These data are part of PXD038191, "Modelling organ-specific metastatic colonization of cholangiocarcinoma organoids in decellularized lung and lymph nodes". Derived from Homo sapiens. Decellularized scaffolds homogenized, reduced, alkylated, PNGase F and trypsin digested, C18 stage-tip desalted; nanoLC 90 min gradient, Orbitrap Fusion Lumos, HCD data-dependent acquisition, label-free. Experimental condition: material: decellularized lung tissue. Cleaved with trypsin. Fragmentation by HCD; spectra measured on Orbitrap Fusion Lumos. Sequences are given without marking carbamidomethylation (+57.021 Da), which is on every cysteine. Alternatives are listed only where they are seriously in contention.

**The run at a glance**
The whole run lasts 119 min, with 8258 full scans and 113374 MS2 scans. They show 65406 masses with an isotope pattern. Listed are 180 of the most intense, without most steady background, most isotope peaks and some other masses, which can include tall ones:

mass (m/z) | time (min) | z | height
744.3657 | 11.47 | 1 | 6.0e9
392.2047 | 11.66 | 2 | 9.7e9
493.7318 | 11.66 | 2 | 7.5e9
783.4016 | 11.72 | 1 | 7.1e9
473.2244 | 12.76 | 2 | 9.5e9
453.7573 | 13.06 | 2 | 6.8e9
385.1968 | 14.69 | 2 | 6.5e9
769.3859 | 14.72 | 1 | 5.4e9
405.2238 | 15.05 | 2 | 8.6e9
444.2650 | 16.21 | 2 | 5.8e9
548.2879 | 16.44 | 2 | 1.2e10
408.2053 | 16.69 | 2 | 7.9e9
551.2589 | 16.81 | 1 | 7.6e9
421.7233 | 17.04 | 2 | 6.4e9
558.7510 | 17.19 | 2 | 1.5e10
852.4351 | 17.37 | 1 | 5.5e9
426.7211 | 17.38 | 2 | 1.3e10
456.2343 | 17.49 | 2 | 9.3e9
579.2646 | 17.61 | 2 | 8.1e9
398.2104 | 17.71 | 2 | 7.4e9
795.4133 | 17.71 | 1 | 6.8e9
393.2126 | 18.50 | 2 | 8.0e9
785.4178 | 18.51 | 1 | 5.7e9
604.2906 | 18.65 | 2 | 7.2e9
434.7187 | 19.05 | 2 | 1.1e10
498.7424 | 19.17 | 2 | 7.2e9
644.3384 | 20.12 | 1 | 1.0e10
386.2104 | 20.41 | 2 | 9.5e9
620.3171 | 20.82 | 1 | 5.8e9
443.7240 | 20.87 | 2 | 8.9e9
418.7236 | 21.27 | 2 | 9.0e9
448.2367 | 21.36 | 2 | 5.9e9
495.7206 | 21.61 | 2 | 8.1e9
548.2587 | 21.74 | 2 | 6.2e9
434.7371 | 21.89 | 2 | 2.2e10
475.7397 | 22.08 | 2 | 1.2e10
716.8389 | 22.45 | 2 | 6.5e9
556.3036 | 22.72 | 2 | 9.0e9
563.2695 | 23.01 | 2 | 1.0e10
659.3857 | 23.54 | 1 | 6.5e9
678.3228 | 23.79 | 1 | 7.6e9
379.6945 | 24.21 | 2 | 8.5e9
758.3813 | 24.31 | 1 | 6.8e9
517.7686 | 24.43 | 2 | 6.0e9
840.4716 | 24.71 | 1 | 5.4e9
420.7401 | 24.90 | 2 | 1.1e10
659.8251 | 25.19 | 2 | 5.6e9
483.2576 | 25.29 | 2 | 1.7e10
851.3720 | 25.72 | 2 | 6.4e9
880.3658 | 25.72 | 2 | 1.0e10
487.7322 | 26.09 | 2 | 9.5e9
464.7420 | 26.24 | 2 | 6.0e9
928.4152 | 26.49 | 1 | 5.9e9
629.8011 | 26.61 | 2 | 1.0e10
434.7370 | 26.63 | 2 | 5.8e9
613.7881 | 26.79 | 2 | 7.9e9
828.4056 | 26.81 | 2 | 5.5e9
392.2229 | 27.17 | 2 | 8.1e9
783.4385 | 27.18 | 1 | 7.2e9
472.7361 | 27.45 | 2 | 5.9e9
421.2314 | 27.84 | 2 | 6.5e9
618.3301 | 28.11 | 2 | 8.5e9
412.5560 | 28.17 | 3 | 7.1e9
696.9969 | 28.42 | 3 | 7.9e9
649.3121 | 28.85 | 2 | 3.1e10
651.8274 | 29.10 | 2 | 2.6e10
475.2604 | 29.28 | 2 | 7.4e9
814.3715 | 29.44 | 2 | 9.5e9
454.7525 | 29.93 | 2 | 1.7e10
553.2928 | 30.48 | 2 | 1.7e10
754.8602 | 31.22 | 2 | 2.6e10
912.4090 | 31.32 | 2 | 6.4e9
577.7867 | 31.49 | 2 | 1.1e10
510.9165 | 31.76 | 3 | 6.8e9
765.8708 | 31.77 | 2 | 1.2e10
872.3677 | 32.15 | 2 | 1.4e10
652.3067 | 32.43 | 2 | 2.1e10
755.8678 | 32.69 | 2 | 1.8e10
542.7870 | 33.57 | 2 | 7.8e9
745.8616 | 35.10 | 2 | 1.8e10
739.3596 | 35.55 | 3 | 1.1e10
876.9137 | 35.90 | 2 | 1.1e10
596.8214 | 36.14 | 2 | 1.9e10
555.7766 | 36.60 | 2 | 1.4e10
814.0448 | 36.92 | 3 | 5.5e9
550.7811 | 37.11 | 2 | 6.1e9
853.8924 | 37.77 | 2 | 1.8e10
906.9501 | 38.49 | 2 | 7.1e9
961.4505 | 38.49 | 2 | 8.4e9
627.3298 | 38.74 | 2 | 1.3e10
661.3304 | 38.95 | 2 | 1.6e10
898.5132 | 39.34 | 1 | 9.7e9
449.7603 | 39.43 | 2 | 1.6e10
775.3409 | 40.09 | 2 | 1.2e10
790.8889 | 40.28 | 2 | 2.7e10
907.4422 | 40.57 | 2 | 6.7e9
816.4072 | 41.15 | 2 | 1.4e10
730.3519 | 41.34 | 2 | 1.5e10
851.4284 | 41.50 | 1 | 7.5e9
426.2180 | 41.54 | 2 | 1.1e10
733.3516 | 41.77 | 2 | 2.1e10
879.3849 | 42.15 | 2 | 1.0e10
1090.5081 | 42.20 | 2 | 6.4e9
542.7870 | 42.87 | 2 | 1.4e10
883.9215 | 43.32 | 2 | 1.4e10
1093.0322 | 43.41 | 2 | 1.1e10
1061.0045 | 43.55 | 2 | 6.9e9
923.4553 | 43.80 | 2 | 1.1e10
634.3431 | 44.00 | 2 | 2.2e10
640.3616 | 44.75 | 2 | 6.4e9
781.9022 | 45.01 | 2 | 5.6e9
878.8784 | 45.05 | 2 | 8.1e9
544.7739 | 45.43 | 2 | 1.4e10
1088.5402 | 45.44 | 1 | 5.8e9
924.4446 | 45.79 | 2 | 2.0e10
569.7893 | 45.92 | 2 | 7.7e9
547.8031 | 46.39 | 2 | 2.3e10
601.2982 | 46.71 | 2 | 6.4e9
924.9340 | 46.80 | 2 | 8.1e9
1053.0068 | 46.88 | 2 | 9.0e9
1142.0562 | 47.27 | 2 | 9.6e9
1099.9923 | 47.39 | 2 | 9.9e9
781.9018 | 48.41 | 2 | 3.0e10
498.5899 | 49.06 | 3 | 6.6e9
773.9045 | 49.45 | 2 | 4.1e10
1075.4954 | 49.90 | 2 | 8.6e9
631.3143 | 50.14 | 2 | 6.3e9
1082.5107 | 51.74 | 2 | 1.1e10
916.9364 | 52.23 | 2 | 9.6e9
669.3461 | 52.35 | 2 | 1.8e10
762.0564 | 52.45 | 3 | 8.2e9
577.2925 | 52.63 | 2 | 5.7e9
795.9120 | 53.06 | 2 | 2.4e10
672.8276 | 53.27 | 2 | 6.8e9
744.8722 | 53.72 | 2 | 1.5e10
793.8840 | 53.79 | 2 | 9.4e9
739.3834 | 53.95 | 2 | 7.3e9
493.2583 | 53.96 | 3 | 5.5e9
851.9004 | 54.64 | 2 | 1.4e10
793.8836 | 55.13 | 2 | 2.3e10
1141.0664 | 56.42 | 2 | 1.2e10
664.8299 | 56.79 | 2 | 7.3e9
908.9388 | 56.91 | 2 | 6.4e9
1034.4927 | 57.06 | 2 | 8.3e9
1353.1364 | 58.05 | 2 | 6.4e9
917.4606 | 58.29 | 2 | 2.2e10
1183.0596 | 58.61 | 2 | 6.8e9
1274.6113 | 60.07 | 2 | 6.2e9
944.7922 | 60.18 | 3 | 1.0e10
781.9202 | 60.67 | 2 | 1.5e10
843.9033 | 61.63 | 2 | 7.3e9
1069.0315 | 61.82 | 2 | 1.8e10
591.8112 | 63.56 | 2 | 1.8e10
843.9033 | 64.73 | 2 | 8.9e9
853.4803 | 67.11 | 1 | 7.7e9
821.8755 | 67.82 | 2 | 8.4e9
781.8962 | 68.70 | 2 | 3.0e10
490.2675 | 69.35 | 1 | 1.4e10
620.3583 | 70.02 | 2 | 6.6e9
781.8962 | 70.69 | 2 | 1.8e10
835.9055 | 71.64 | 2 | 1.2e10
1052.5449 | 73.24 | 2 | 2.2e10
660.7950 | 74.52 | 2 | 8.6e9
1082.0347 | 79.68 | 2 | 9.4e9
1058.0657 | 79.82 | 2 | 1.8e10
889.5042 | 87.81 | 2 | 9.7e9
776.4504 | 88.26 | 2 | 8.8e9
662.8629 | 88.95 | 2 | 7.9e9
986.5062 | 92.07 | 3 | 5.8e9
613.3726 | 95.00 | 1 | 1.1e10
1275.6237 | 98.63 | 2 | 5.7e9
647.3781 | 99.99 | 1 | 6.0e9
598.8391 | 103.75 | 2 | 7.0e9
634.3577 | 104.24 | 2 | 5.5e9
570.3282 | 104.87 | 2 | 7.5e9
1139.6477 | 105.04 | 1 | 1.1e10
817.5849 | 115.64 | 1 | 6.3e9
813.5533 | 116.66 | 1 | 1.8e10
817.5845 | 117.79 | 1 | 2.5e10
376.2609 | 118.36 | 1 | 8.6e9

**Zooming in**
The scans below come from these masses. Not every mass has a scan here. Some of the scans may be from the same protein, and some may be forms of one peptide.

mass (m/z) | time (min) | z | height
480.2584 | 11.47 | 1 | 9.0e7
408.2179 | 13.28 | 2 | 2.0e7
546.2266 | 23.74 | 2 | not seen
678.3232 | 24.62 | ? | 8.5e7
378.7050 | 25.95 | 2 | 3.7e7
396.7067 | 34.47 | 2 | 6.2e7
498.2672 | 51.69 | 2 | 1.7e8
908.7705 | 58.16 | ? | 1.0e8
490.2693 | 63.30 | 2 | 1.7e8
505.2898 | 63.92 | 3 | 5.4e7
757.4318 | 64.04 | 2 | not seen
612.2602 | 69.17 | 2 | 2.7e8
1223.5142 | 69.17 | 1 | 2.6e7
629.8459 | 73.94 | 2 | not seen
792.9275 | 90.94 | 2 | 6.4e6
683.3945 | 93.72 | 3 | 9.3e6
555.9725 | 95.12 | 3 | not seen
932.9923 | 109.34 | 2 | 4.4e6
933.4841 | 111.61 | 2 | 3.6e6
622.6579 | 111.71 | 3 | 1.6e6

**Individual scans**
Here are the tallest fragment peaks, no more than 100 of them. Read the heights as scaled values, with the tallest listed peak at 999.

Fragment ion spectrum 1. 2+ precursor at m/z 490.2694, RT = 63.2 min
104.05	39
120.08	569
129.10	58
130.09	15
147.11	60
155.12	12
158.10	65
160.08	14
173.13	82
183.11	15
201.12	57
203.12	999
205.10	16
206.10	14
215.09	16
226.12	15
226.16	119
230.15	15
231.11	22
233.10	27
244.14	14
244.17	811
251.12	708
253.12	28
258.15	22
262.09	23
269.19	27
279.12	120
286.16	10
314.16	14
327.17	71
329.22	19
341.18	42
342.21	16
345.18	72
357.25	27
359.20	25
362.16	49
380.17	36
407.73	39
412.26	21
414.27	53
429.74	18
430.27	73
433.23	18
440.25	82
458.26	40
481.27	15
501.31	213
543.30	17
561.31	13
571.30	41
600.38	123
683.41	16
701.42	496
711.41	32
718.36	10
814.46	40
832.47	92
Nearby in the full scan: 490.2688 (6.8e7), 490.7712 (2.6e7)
Putative IDs:
1. FMTVSGLPK, 0.99
Source protein: C-X-C motif chemokine 17 (CXCL17, Q6UXB2)
Peaks accounted for:
ion	m/z
y2	244.17
a2	251.12
imm F	120.08
y7	701.42
y5	501.31
y6	600.38
b2	279.12
y2-H2O	226.16
y8	832.47
internal-TV-CO	173.13
internal-TVSG	345.18
y1	147.11
y1-H2O	129.10
internal-TV	201.12
y4	414.27
b3-H2O	362.16
y8-H2O	814.46
imm M	104.05
y8-H2O++	407.73
b3	380.17
internal-MT	233.10
y3	357.25
internal-SGL	258.15
y7-H2O	683.41
y7-H2O++	342.21
internal-MT-H2O	215.09
internal-MT-CO	205.10
prec-H2O++	481.27
y1-NH3	130.09
internal-TV-H2O	183.11
b7-H2O	718.36

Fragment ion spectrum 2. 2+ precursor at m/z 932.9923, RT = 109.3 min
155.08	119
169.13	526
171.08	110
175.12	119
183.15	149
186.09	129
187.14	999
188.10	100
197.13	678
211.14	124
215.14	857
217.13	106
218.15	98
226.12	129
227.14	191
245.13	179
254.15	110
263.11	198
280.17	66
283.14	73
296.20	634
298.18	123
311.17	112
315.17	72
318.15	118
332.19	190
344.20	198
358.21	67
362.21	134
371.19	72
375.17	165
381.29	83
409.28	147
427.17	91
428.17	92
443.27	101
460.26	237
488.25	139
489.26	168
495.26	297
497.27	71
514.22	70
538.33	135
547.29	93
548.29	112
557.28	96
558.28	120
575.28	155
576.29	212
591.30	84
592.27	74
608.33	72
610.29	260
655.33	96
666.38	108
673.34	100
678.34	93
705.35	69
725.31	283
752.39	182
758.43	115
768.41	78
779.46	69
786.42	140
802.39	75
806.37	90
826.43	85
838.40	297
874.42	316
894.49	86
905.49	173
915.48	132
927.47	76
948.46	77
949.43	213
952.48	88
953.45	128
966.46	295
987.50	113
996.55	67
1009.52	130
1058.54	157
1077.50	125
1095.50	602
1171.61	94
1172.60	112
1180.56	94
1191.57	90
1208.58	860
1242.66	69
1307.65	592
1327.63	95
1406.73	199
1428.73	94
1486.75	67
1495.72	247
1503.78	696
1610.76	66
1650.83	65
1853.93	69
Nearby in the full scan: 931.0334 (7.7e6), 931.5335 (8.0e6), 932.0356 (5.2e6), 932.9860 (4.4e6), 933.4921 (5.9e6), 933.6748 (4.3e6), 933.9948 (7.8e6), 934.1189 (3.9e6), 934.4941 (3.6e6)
Putative IDs:
1. TLFPVVLEQLDDYNAK, 0.99
Source protein: Laminin subunit alpha-4 (LAMA4, Q16363)
Peaks accounted for:
ion	m/z
a2	187.14
y10	1208.58
b2	215.14
y13	1503.78
b2-H2O	197.13
internal-PVV	296.20
y9	1095.50
y11	1307.65
y4	495.26
y7	838.40
y8	966.46
y6	725.31
y5	610.29
y8-NH3	949.43
y12	1406.73
b3-H2O	344.20
y3	332.19
y13++	752.39
internal-FP	245.13
internal-PVVL	409.28
internal-PVVLE	538.33
b3	362.21
internal-NA	186.09
y9-H2O	1077.50
internal-PVVLEQ	666.38
internal-FP-CO	217.13
internal-FPVV	443.27
y2	218.15
y10-NH3	1191.57
y5-H2O	592.27
y3-NH3	315.17
internal-LEQ	371.19
internal-LFP	358.21
y13-NH3	1486.75

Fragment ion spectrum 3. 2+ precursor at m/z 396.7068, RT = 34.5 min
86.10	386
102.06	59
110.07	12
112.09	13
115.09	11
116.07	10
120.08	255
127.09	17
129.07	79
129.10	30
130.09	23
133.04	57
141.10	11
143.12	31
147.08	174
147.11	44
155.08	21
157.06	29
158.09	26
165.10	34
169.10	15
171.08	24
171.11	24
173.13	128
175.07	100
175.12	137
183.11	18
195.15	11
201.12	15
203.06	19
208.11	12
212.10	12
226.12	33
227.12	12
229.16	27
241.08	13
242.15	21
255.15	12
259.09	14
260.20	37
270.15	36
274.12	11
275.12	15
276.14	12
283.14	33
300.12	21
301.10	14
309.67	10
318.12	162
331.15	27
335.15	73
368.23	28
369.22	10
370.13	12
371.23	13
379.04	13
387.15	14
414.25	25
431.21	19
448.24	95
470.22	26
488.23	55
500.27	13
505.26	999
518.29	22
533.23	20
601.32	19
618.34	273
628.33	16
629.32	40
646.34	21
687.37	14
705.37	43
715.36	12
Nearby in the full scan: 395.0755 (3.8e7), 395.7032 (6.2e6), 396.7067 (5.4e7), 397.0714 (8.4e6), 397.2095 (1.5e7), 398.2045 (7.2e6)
Putative IDs:
1. SSIGLCR, 0.99
Source protein: Nephronectin (NPNT, Q6UXI9)
Peaks accounted for:
ion	m/z
y4	505.26
imm L/I	86.10
y5	618.34
a2	147.08
y2-NH3	318.12
y1	175.12
internal-SI-CO	173.13
b2	175.07
y3	448.24
y2	335.15
imm C(cam)	133.04
y4-NH3	488.23
y6	705.37
b3-H2O	270.15
internal-IG-CO	143.12
b2-H2O	157.06
internal-GLC	331.15
y1-NH3	158.09
internal-IG	171.11
y5-NH3	601.32
y3-NH3	431.21
internal-SI-H2O	183.11
internal-SI	201.12
y6-H2O	687.37
internal-SIGL	371.23
imm R-NH3	112.09
internal-LC	274.12
y5++	309.67

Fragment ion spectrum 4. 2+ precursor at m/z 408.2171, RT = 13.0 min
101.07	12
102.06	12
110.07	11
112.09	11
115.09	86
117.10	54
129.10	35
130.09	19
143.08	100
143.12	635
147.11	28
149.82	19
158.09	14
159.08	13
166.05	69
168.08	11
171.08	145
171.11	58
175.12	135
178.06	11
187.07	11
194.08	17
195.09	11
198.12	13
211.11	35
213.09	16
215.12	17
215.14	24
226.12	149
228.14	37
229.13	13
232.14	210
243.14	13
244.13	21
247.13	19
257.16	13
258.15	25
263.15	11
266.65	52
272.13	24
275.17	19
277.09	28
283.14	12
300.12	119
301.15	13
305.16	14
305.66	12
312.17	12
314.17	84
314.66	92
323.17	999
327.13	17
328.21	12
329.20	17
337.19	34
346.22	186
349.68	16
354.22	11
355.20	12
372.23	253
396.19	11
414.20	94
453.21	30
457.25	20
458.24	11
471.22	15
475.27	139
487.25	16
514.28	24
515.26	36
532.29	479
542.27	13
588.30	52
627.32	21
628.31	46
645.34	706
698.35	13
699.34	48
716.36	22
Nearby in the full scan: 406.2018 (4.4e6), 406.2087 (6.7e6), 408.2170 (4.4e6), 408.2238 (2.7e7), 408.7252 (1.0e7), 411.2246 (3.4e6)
Putative IDs:
1. VQTDPQK, 0.90
Source protein: Nephronectin (NPNT, Q6UXI9)
Peaks accounted for:
ion	m/z
y3	372.23
y5	588.30
y6-NH3	699.34
b2	228.14
b2-NH3	211.11
y1-H2O	129.10
y1	147.11
y2-NH3	258.15
y6	716.36
y4++	244.13
y1-NH3	130.09
y2	275.17
y4	487.25
y6-H2O++	349.68
y6-H2O	698.35
y2-H2O	257.16
y3-NH3	355.20
imm Q	101.07
y3-H2O	354.22

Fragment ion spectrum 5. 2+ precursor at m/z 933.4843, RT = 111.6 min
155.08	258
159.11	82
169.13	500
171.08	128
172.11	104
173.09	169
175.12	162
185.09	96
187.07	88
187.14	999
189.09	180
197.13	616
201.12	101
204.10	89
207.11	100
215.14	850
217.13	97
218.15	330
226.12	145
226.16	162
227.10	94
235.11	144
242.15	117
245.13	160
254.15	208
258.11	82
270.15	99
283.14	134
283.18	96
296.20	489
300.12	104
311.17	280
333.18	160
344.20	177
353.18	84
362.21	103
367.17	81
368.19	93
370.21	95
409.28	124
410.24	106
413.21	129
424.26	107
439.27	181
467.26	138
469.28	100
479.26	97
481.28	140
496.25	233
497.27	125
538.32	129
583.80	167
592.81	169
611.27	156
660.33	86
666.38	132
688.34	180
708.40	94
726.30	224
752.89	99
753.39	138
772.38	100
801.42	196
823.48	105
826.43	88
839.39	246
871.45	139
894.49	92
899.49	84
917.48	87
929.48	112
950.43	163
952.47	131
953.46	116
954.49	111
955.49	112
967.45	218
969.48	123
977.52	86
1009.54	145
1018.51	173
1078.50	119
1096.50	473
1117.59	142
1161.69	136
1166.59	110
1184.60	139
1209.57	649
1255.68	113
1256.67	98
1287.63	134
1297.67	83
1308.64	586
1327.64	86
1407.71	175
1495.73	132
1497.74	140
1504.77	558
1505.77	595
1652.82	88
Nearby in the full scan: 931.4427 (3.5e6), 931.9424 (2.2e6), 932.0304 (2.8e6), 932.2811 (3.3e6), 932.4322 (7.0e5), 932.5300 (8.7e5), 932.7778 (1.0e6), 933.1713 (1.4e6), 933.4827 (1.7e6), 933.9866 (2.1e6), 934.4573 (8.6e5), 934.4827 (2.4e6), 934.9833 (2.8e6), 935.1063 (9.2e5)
Against scan 2, this peptide measures about 0.98 Da heavier. Shared peaks include scan 2's b2, b3 and y2. Moved by the same mass: scan 2's y3 to 333.18, y4 to 496.25, y5 to 611.27, y6 to 726.30, y7 to 839.39.
Putative IDs:
1. TLFPVVLEQLDDYN[Deamidated]AK, 0.99
Source protein: Laminin subunit alpha-4 (LAMA4, Q16363)
Peaks accounted for:
ion	m/z
a2	187.14
b2	215.14
y10	1209.57
b2-H2O	197.13
y13 13C	1505.77
y11	1308.64
y13	1504.77
internal-PVV	296.20
y9	1096.50
y2	218.15
y7	839.39
y4	496.25
y6	726.30
y8	967.45
b3-H2O	344.20
y12	1407.71
y8-NH3	950.43
y3	333.18
y5	611.27
y13++ 13C	753.39
internal-PVVL	409.28
y9-H2O	1078.50
b3	362.21
y2-NH3	201.12
y13++	752.89
y14++	826.43

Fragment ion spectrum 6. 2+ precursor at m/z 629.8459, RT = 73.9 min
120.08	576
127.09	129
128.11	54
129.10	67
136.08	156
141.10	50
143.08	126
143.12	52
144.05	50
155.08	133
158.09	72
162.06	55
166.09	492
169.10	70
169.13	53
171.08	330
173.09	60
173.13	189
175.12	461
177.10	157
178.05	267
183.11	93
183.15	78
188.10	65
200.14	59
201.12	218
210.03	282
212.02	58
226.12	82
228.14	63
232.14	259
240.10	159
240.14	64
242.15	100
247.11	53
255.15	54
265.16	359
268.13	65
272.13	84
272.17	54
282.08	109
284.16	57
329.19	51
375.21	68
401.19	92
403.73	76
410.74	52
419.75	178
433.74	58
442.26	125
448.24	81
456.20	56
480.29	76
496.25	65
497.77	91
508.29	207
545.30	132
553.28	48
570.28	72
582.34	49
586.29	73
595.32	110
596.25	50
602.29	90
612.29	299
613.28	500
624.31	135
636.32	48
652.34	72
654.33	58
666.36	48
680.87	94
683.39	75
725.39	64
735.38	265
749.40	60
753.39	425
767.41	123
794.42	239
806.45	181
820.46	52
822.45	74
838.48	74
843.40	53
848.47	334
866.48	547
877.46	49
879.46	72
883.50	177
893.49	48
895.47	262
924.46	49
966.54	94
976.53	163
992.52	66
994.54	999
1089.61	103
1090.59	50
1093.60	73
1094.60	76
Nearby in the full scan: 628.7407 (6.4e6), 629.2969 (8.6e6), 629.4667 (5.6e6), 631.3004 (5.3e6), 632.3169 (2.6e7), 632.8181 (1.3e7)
Putative IDs:
1. VTGLHSGTLQVF, 0.99
Source protein: Nephronectin (NPNT, Q6UXI9)
Peaks accounted for:
ion	m/z
b10	994.54
imm F	120.08
b9	866.48
y1	166.09
b8	753.39
y2	265.16
b9-H2O	848.47
b8-H2O	735.38
b2	201.12
b5	508.29
a2	173.13
b10-H2O	976.53
b6	595.32
a10	966.54
b2-H2O	183.11
b10++	497.77
b11 13C	1094.60
a5	480.29
a9	838.48
b11	1093.60
b7	652.34
y3-H2O	375.21
b3-H2O	240.14
b9++	433.74

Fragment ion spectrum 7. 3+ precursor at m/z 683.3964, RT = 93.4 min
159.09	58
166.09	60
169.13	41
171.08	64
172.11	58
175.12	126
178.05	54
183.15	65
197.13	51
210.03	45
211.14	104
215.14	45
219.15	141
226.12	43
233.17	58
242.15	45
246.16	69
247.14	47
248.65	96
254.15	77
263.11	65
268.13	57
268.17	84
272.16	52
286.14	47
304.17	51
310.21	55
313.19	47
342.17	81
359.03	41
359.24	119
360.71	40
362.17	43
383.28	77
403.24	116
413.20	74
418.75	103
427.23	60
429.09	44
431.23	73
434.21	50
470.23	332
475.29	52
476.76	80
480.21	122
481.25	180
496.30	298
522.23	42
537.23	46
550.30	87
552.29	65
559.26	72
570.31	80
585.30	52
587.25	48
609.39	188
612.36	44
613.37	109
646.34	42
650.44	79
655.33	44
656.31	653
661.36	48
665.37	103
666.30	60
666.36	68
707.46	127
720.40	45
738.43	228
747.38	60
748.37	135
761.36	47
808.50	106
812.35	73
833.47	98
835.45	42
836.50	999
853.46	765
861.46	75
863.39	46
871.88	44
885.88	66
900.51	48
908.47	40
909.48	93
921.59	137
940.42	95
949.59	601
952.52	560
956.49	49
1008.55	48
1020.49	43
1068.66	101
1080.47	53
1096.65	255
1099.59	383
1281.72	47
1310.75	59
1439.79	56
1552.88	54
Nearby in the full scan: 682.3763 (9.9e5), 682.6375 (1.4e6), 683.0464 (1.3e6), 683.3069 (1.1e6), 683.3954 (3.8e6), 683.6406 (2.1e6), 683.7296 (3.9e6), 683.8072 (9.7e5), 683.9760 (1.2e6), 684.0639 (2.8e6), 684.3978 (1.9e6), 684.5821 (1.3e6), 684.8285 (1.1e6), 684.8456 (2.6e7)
Putative IDs:
1. LLRPAVGEIFVDELHLAR, 0.99
Source protein: Netrin-G1 (NTNG1, Q9Y2I2)
Peaks accounted for:
ion	m/z
b8	836.50
y7	853.46
b9	949.59
y8	952.52
y9	1099.59
y4	496.30
b10	1096.65
y6	738.43
y5	609.39
internal-FV-CO	219.15
a9	921.59
b7	707.46
y1	175.12
y3	359.24
b8++	418.75
a10	1068.66
y4++	248.65
y9++	550.30
internal-PAV	268.17
y8++	476.76
b6	650.44
b3	383.28
y2	246.16
y7++	427.23
b12	1310.75
internal-VGE-H2O	268.13
b13	1439.79
b14	1552.88
b9++	475.29
internal-VGE	286.14
internal-FV	247.14
b13++	720.40
internal-FVD	362.17
y7-H2O	835.45
y6-H2O++	360.71

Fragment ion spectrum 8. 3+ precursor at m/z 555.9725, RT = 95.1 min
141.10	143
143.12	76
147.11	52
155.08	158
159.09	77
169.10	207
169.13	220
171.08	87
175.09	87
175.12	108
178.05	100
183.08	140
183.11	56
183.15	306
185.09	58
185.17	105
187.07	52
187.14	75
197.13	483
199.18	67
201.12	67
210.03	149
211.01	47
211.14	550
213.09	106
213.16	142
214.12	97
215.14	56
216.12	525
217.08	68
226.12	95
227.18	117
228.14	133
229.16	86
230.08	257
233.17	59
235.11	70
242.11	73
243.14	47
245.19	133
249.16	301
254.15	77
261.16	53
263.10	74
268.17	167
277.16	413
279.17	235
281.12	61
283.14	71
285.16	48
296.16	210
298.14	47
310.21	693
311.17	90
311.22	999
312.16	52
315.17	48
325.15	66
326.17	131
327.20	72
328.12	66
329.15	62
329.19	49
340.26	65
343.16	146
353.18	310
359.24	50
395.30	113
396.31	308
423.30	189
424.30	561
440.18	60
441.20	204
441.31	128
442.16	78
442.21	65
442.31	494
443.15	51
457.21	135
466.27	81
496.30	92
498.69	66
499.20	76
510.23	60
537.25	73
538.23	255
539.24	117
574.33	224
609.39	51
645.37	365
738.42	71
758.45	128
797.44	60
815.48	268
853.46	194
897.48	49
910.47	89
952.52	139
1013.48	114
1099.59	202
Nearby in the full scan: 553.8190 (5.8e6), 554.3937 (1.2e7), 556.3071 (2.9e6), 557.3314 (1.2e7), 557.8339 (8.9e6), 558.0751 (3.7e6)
Against scan 7, the neutral mass is about 382.27 Da lighter. Shared peaks include that scan's y1, y3, y4, y5, y6, y7, y8 and y9. Moved by the same mass: that scan's b6 to 268.17 (b3 here).
Putative IDs:
1. PAVGEIFVDELHLAR, 0.90
Source protein: Netrin-G1 (NTNG1, Q9Y2I2)
Peaks accounted for:
ion	m/z
b2	169.10
y9	1099.59
y7	853.46
b3	268.17
a2	141.10
y8	952.52
y1	175.12
y4	496.30
b9-H2O	910.47
y6	738.42
y5	609.39
y3	359.24

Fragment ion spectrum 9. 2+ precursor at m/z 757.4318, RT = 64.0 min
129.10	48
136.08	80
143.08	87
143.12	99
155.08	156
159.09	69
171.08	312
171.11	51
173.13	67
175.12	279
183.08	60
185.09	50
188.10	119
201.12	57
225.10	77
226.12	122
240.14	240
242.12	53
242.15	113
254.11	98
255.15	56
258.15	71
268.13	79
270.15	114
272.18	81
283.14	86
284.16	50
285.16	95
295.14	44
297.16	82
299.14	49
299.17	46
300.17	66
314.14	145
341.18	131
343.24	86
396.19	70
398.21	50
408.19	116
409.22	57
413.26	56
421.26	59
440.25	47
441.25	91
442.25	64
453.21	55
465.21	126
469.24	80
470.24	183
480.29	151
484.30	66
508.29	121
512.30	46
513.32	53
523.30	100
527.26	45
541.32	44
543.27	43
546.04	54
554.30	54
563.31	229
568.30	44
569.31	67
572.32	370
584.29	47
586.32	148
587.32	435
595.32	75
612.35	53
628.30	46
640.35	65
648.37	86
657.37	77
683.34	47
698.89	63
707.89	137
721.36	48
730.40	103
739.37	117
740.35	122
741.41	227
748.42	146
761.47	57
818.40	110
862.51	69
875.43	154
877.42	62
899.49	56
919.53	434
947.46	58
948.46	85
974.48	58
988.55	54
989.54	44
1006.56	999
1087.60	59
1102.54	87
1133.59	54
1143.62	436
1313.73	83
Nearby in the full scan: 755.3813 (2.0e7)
Against scan 6, this peptide measures about 255.17 Da heavier. Recurring here: that scan's b2, b5 and b6. Moved by the same mass: that scan's y1 to 421.26 (y3 here).
Putative IDs:
1. VTGLHSGTLQVFVR, 0.99
Source protein: Nephronectin (NPNT, Q6UXI9)
Peaks accounted for:
ion	m/z
y9	1006.56
y10	1143.62
y8	919.53
y10++	572.32
y1	175.12
b3-H2O	240.14
y10-H2O++	563.31
a5	480.29
prec-H2O++	748.42
y13++	707.89
b5	508.29
y5	648.37
y12	1313.73
y12++	657.37
b6	595.32
b3	258.15
y7	862.51
a2	173.13
y13-H2O++	698.89
y3	421.26
b2	201.12
internal-TGLH	409.22
y6	761.47
y9-H2O	988.55
y9-NH3	989.54

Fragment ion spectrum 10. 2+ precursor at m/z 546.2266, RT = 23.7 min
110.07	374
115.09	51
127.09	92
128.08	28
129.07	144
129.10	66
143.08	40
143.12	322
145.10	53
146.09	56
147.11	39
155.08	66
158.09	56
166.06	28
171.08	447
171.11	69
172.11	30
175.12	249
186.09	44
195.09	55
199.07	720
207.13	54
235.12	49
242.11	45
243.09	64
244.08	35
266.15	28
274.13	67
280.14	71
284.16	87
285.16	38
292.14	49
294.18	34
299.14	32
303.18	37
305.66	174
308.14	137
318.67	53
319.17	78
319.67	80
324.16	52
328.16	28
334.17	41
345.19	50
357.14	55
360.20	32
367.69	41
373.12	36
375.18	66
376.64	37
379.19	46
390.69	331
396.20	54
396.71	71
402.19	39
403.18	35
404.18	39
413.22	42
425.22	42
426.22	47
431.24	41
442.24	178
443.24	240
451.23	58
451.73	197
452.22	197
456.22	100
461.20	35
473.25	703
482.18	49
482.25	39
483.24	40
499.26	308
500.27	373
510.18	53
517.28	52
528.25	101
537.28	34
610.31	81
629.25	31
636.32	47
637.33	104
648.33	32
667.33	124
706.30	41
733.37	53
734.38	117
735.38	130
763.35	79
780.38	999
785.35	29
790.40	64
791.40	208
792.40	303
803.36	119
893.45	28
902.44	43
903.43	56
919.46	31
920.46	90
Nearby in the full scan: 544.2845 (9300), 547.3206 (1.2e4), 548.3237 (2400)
Putative IDs:
1. QCPCDHFK, 0.90
Source protein: C-X-C motif chemokine 17 (CXCL17, Q6UXB2)
Peaks accounted for:
ion	m/z
imm H	110.07
y6	803.36
y1-H2O	129.10
y3	431.24
y5	706.30
y1	147.11
y2	294.18
y6-H2O	785.35

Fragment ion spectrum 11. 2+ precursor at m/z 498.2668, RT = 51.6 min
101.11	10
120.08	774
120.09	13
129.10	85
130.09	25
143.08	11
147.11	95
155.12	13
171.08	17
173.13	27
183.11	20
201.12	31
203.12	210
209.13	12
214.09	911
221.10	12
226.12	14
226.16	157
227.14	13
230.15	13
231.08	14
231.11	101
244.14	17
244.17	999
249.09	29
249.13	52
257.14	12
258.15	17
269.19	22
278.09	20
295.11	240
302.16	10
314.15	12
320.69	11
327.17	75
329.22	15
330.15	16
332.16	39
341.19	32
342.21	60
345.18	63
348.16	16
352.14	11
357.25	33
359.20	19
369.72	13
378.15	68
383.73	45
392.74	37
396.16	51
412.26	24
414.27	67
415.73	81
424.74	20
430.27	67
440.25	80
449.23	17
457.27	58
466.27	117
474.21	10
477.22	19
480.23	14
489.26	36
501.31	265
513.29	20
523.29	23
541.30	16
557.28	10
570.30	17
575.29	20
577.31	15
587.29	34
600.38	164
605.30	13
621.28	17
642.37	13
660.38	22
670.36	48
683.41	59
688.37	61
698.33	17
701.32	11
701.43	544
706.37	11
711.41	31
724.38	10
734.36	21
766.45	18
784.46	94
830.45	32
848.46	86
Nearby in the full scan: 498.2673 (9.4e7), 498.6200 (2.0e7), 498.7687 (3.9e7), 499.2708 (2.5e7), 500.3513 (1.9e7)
Against scan 1, this peptide measures about 15.99 Da heavier. The peaks in common include scan 1's y1, y2, y3, y4, y5, y6 and y7. Moved by the same mass: scan 1's b2 to 295.11, b3 to 396.16, y8 to 848.46.
Putative IDs:
1. FM[Oxidation]TVSGLPK, 0.99
Source protein: C-X-C motif chemokine 17 (CXCL17, Q6UXB2)
Peaks accounted for:
ion	m/z
y2	244.17
imm F	120.08
y7	701.43
y5	501.31
b2	295.11
y6	600.38
y2-H2O	226.16
prec-CH4SO++	466.27
b2-CH4SO	231.11
y1	147.11
y8-CH4SO	784.46
y8	848.46
y1-H2O	129.10
y8-H2O++	415.73
b3-H2O	378.15
y4	414.27
internal-TVSG	345.18
b7-CH4SO	688.37
y7-H2O++	342.21
y7-H2O	683.41
b3	396.16
b3-CH4SO	332.16
y8-CH4SO++	392.74
prec-H2O++	489.26
y3	357.25
y8-H2O	830.45
internal-TV	201.12
internal-M[Oxidation]T	249.09
internal-TV-CO	173.13
y1-NH3	130.09
b7-H2O	734.36
internal-TV-H2O	183.11
b6-CH4SO	575.29
y8++	424.74
b4-H2O	477.22
b6-H2O	621.28
internal-SGL	258.15
internal-M[Oxidation]TV-H2O	330.15
internal-M[Oxidation]TV	348.16
internal-M[Oxidation]T-H2O	231.08
y2-NH3	227.14
internal-M[Oxidation]T-CO	221.10
imm K	101.11

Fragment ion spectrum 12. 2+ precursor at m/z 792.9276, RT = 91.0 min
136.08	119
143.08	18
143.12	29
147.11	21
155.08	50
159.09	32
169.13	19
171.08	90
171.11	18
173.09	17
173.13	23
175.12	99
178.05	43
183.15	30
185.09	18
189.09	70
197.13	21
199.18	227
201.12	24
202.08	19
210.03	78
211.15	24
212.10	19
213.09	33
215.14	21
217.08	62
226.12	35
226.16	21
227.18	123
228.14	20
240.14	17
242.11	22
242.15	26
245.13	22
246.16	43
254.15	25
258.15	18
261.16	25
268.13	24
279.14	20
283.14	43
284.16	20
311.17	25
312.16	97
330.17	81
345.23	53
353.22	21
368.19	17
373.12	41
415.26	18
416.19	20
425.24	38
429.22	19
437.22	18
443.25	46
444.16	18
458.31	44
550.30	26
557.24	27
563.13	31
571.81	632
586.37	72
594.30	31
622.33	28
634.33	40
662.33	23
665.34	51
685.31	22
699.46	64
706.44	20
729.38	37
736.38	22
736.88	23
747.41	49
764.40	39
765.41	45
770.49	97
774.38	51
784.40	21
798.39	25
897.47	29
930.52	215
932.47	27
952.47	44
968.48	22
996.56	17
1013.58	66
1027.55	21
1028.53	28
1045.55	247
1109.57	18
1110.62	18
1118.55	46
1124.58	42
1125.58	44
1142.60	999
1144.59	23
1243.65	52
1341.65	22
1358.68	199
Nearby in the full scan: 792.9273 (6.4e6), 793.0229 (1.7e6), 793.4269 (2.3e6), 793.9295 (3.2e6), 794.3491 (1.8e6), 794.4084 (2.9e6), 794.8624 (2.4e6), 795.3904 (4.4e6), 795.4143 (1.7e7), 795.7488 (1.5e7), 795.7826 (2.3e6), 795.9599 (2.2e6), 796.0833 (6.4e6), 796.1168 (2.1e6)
Putative IDs:
1. ILN[Deamidated]TPN[Deamidated]CALQIVAR, 0.99
Source protein: Stromal cell-derived factor 1 (CXCL12, P48061)
Peaks accounted for:
ion	m/z
y10	1142.60
y10++	571.81
y9	1045.55
a2	199.18
y8	930.52
y12	1358.68
b2	227.18
y1	175.12
internal-LN[Deamidated]T-H2O	312.16
y7	770.49
internal-LN[Deamidated]T	330.17
y5	586.37
internal-N[Deamidated]T-CO	189.09
y6	699.46
internal-N[Deamidated]T	217.08
y3	345.23
y11	1243.65
b4	443.25
y10-NH3	1125.58
y4	458.31
y2	246.16
internal-PN[Deamidated]C	373.12
b4-H2O	425.24
internal-PN[Deamidated]	213.09
internal-VA-CO	143.12
y11++	622.33
y9-NH3	1028.53
internal-PN[Deamidated]CAL	557.24
internal-LQ	242.15
y13++ 13C	736.88
y12-NH3	1341.65
y13++	736.38
a4	415.26
internal-PN[Deamidated]CA	444.16
internal-PN[Deamidated]-CO	185.09
internal-VA	171.11

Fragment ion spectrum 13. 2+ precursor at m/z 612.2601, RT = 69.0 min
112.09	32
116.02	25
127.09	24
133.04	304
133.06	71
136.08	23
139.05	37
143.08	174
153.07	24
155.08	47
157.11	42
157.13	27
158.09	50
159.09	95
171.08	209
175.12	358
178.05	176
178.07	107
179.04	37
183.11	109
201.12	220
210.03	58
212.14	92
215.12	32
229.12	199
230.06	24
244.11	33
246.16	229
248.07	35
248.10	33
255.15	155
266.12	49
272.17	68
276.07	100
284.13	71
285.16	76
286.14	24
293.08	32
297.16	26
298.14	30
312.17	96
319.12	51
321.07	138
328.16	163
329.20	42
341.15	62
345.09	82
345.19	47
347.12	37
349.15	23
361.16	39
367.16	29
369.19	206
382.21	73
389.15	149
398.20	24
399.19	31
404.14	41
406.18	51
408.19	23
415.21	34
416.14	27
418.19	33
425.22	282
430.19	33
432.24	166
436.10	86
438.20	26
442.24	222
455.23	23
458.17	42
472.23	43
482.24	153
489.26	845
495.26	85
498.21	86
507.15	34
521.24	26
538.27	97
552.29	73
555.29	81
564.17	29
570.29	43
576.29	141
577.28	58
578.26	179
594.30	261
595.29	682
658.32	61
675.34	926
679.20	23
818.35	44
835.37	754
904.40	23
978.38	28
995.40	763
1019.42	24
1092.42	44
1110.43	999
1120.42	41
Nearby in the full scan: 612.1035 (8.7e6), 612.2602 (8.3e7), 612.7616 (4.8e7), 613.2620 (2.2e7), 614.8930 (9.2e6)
Putative IDs:
1. IDCCWGWAR, 0.99
Source protein: Nephronectin (NPNT, Q6UXI9)
Peaks accounted for:
ion	m/z
y8	1110.43
y5	675.34
y4	489.26
y7	995.40
y6	835.37
y1	175.12
imm C(cam)	133.04
y2	246.16
a2	201.12
b2	229.12
y3	432.24
b3	389.15
internal-CC	321.07
internal-DC	276.07
imm W	159.09
internal-DCC	436.10
y7++	498.21
y5-NH3	658.32
internal-CW-CO	319.12
y1-NH3	158.09
y8-H2O	1092.42
y6-NH3	818.35
y4-NH3	472.23
y1-H2O	157.11
internal-CWG	404.14
a3	361.16
internal-CW	347.12
internal-DC-CO	248.07
y3-NH3	415.21
internal-CCW	507.15
internal-WG	244.11
y6++	418.19
imm R-NH3	112.09
internal-CC-CO	293.08
internal-CCWG	564.17
y7-NH3	978.38

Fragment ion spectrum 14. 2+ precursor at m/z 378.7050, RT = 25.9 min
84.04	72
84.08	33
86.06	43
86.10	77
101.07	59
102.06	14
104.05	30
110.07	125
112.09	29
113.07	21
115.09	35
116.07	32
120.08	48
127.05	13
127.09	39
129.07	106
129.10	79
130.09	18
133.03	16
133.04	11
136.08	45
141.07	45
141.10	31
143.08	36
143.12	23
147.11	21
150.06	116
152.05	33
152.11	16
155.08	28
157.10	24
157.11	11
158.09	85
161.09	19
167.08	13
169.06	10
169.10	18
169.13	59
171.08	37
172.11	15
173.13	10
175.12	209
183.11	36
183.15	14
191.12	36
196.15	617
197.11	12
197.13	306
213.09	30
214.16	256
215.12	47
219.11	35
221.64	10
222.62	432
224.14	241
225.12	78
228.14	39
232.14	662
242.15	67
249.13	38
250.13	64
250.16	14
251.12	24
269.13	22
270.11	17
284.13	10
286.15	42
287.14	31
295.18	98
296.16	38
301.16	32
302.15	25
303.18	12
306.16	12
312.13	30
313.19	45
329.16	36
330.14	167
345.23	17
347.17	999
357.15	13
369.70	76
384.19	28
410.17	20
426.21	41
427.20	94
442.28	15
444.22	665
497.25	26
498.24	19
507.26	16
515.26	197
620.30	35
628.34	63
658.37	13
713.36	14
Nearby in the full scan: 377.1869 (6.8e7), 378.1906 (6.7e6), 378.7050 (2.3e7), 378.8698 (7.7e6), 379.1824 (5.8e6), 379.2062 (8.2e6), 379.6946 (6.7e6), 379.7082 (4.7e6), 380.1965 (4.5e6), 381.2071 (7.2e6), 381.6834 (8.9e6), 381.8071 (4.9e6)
Putative IDs:
1. QLAPDGR, 0.99
Source protein: Nephronectin (NPNT, Q6UXI9)
Peaks accounted for:
ion	m/z
y3	347.17
y4	444.22
y2	232.14
y4++	222.62
a2	214.16
b2-H2O	224.14
y1	175.12
y5	515.26
y3-NH3	330.14
b3-H2O	295.18
y4-NH3	427.20
y1-NH3	158.09
b2-NH3	225.12
imm L/I	86.10
prec-H2O++	369.70
imm Q-NH3	84.04
b2	242.15
y6	628.34
a1	101.07
y2-NH3	215.12
b3	313.19
y4-H2O	426.21
b3-NH3	296.16
y5-H2O++	249.13
y3-H2O	329.16
internal-AP-CO	141.10
internal-PD	213.09
imm R-NH3	112.09
y5-H2O	497.25
y5-NH3	498.24
internal-AP	169.10
internal-PDG	270.11
b5-H2O	507.26
y6-NH3++	306.16
y1-H2O	157.11

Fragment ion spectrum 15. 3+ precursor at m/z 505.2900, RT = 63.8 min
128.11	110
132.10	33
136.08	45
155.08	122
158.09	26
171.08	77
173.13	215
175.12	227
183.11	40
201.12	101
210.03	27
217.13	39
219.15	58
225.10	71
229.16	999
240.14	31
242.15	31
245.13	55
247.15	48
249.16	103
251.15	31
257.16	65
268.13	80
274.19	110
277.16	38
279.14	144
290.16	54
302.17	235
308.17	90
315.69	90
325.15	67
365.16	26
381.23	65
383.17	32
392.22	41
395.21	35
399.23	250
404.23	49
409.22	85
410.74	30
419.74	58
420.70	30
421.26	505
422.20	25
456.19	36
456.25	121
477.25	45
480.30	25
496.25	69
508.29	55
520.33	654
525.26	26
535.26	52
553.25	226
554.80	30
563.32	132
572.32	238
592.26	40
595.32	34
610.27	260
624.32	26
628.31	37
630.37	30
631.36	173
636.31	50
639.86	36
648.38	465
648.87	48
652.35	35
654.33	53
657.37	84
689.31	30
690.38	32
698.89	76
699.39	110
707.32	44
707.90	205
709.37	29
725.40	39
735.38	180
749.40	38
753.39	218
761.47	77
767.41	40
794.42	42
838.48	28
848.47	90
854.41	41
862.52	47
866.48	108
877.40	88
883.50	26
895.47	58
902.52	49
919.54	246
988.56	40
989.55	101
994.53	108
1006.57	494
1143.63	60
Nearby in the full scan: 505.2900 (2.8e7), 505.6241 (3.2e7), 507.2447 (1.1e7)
The same neutral mass as scan 9, at another charge and at about the same time. Shared peaks include that scan's y6, y7, y8, y9, y10, y10++, y12++ and y13++.
Putative IDs:
1. VTGLHSGTLQVFVR, 0.99
Source protein: Nephronectin (NPNT, Q6UXI9)
Peaks accounted for:
ion	m/z
y4	520.33
y3	421.26
y9	1006.57
y5	648.38
y8	919.54
y10++	572.32
y1	175.12
b8	753.39
a2	173.13
y13++	707.90
b8-H2O	735.38
y5-NH3	631.36
y10-H2O++	563.32
y13-NH3++	699.39
y2	274.19
b10	994.53
b9	866.48
b2	201.12
y9-NH3	989.55
internal-GLH	308.17
b9-H2O	848.47
internal-TGLH	409.22
y12++	657.37
y6	761.47
y13-H2O++	698.89
internal-HS	225.10
y2-NH3	257.16
y10	1143.63
internal-VF-CO	219.15
b5	508.29
y8-NH3	902.52
y3-NH3	404.23
internal-VF	247.15
y12-NH3++	648.87
y7	862.52
b2-H2O	183.11
y9-H2O	988.56
a8	725.40
internal-GLHS	395.21
b7	652.35
b6	595.32
internal-HSGT	383.17
internal-LQ	242.15
b3-H2O	240.14
internal-LH	251.15
a9	838.48
y1-NH3	158.09
a5	480.30

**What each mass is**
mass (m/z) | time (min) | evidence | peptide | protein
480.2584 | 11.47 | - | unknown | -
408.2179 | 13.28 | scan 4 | VQTDPQK | NPNT
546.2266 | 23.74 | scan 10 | QCPCDHFK | CXCL17
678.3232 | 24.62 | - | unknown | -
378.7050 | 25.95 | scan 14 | QLAPDGR | NPNT
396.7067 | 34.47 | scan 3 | SSIGLCR | NPNT
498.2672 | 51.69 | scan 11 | FM[Oxidation]TVSGLPK | CXCL17
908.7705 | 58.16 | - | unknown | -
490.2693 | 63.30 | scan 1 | FMTVSGLPK | CXCL17
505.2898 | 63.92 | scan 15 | VTGLHSGTLQVFVR | NPNT
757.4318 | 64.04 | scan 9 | VTGLHSGTLQVFVR | NPNT
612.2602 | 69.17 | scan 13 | IDCCWGWAR | NPNT
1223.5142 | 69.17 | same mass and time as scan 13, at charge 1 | IDCCWGWAR | NPNT
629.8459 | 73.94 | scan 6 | VTGLHSGTLQVF | NPNT
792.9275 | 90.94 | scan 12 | ILN[Deamidated]TPN[Deamidated]CALQIVAR | CXCL12
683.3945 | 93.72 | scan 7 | LLRPAVGEIFVDELHLAR | NTNG1
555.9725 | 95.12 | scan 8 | PAVGEIFVDELHLAR | NTNG1
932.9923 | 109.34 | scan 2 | TLFPVVLEQLDDYNAK | LAMA4
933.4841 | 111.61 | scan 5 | TLFPVVLEQLDDYN[Deamidated]AK | LAMA4
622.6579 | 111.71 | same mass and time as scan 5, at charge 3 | TLFPVVLEQLDDYN[Deamidated]AK | LAMA4

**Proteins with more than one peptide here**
- Scans 1, 10 and 11: 2 peptides of C-X-C motif chemokine 17 (CXCL17, Q6UXB2). These scans cover residues 64-72 and 74-81 of its 119 residues.
- Scans 3, 4, 6, 9, 13, 14 and 15: 6 peptides of Nephronectin (NPNT, Q6UXI9). These scans cover residues 31-37, 42-50, 159-165, 374-380 and 489-502 of its 565 residues.
- Scans 7 and 8: 2 peptides of Netrin-G1 (NTNG1, Q9Y2I2). These scans cover residues 266-283 of its 539 residues.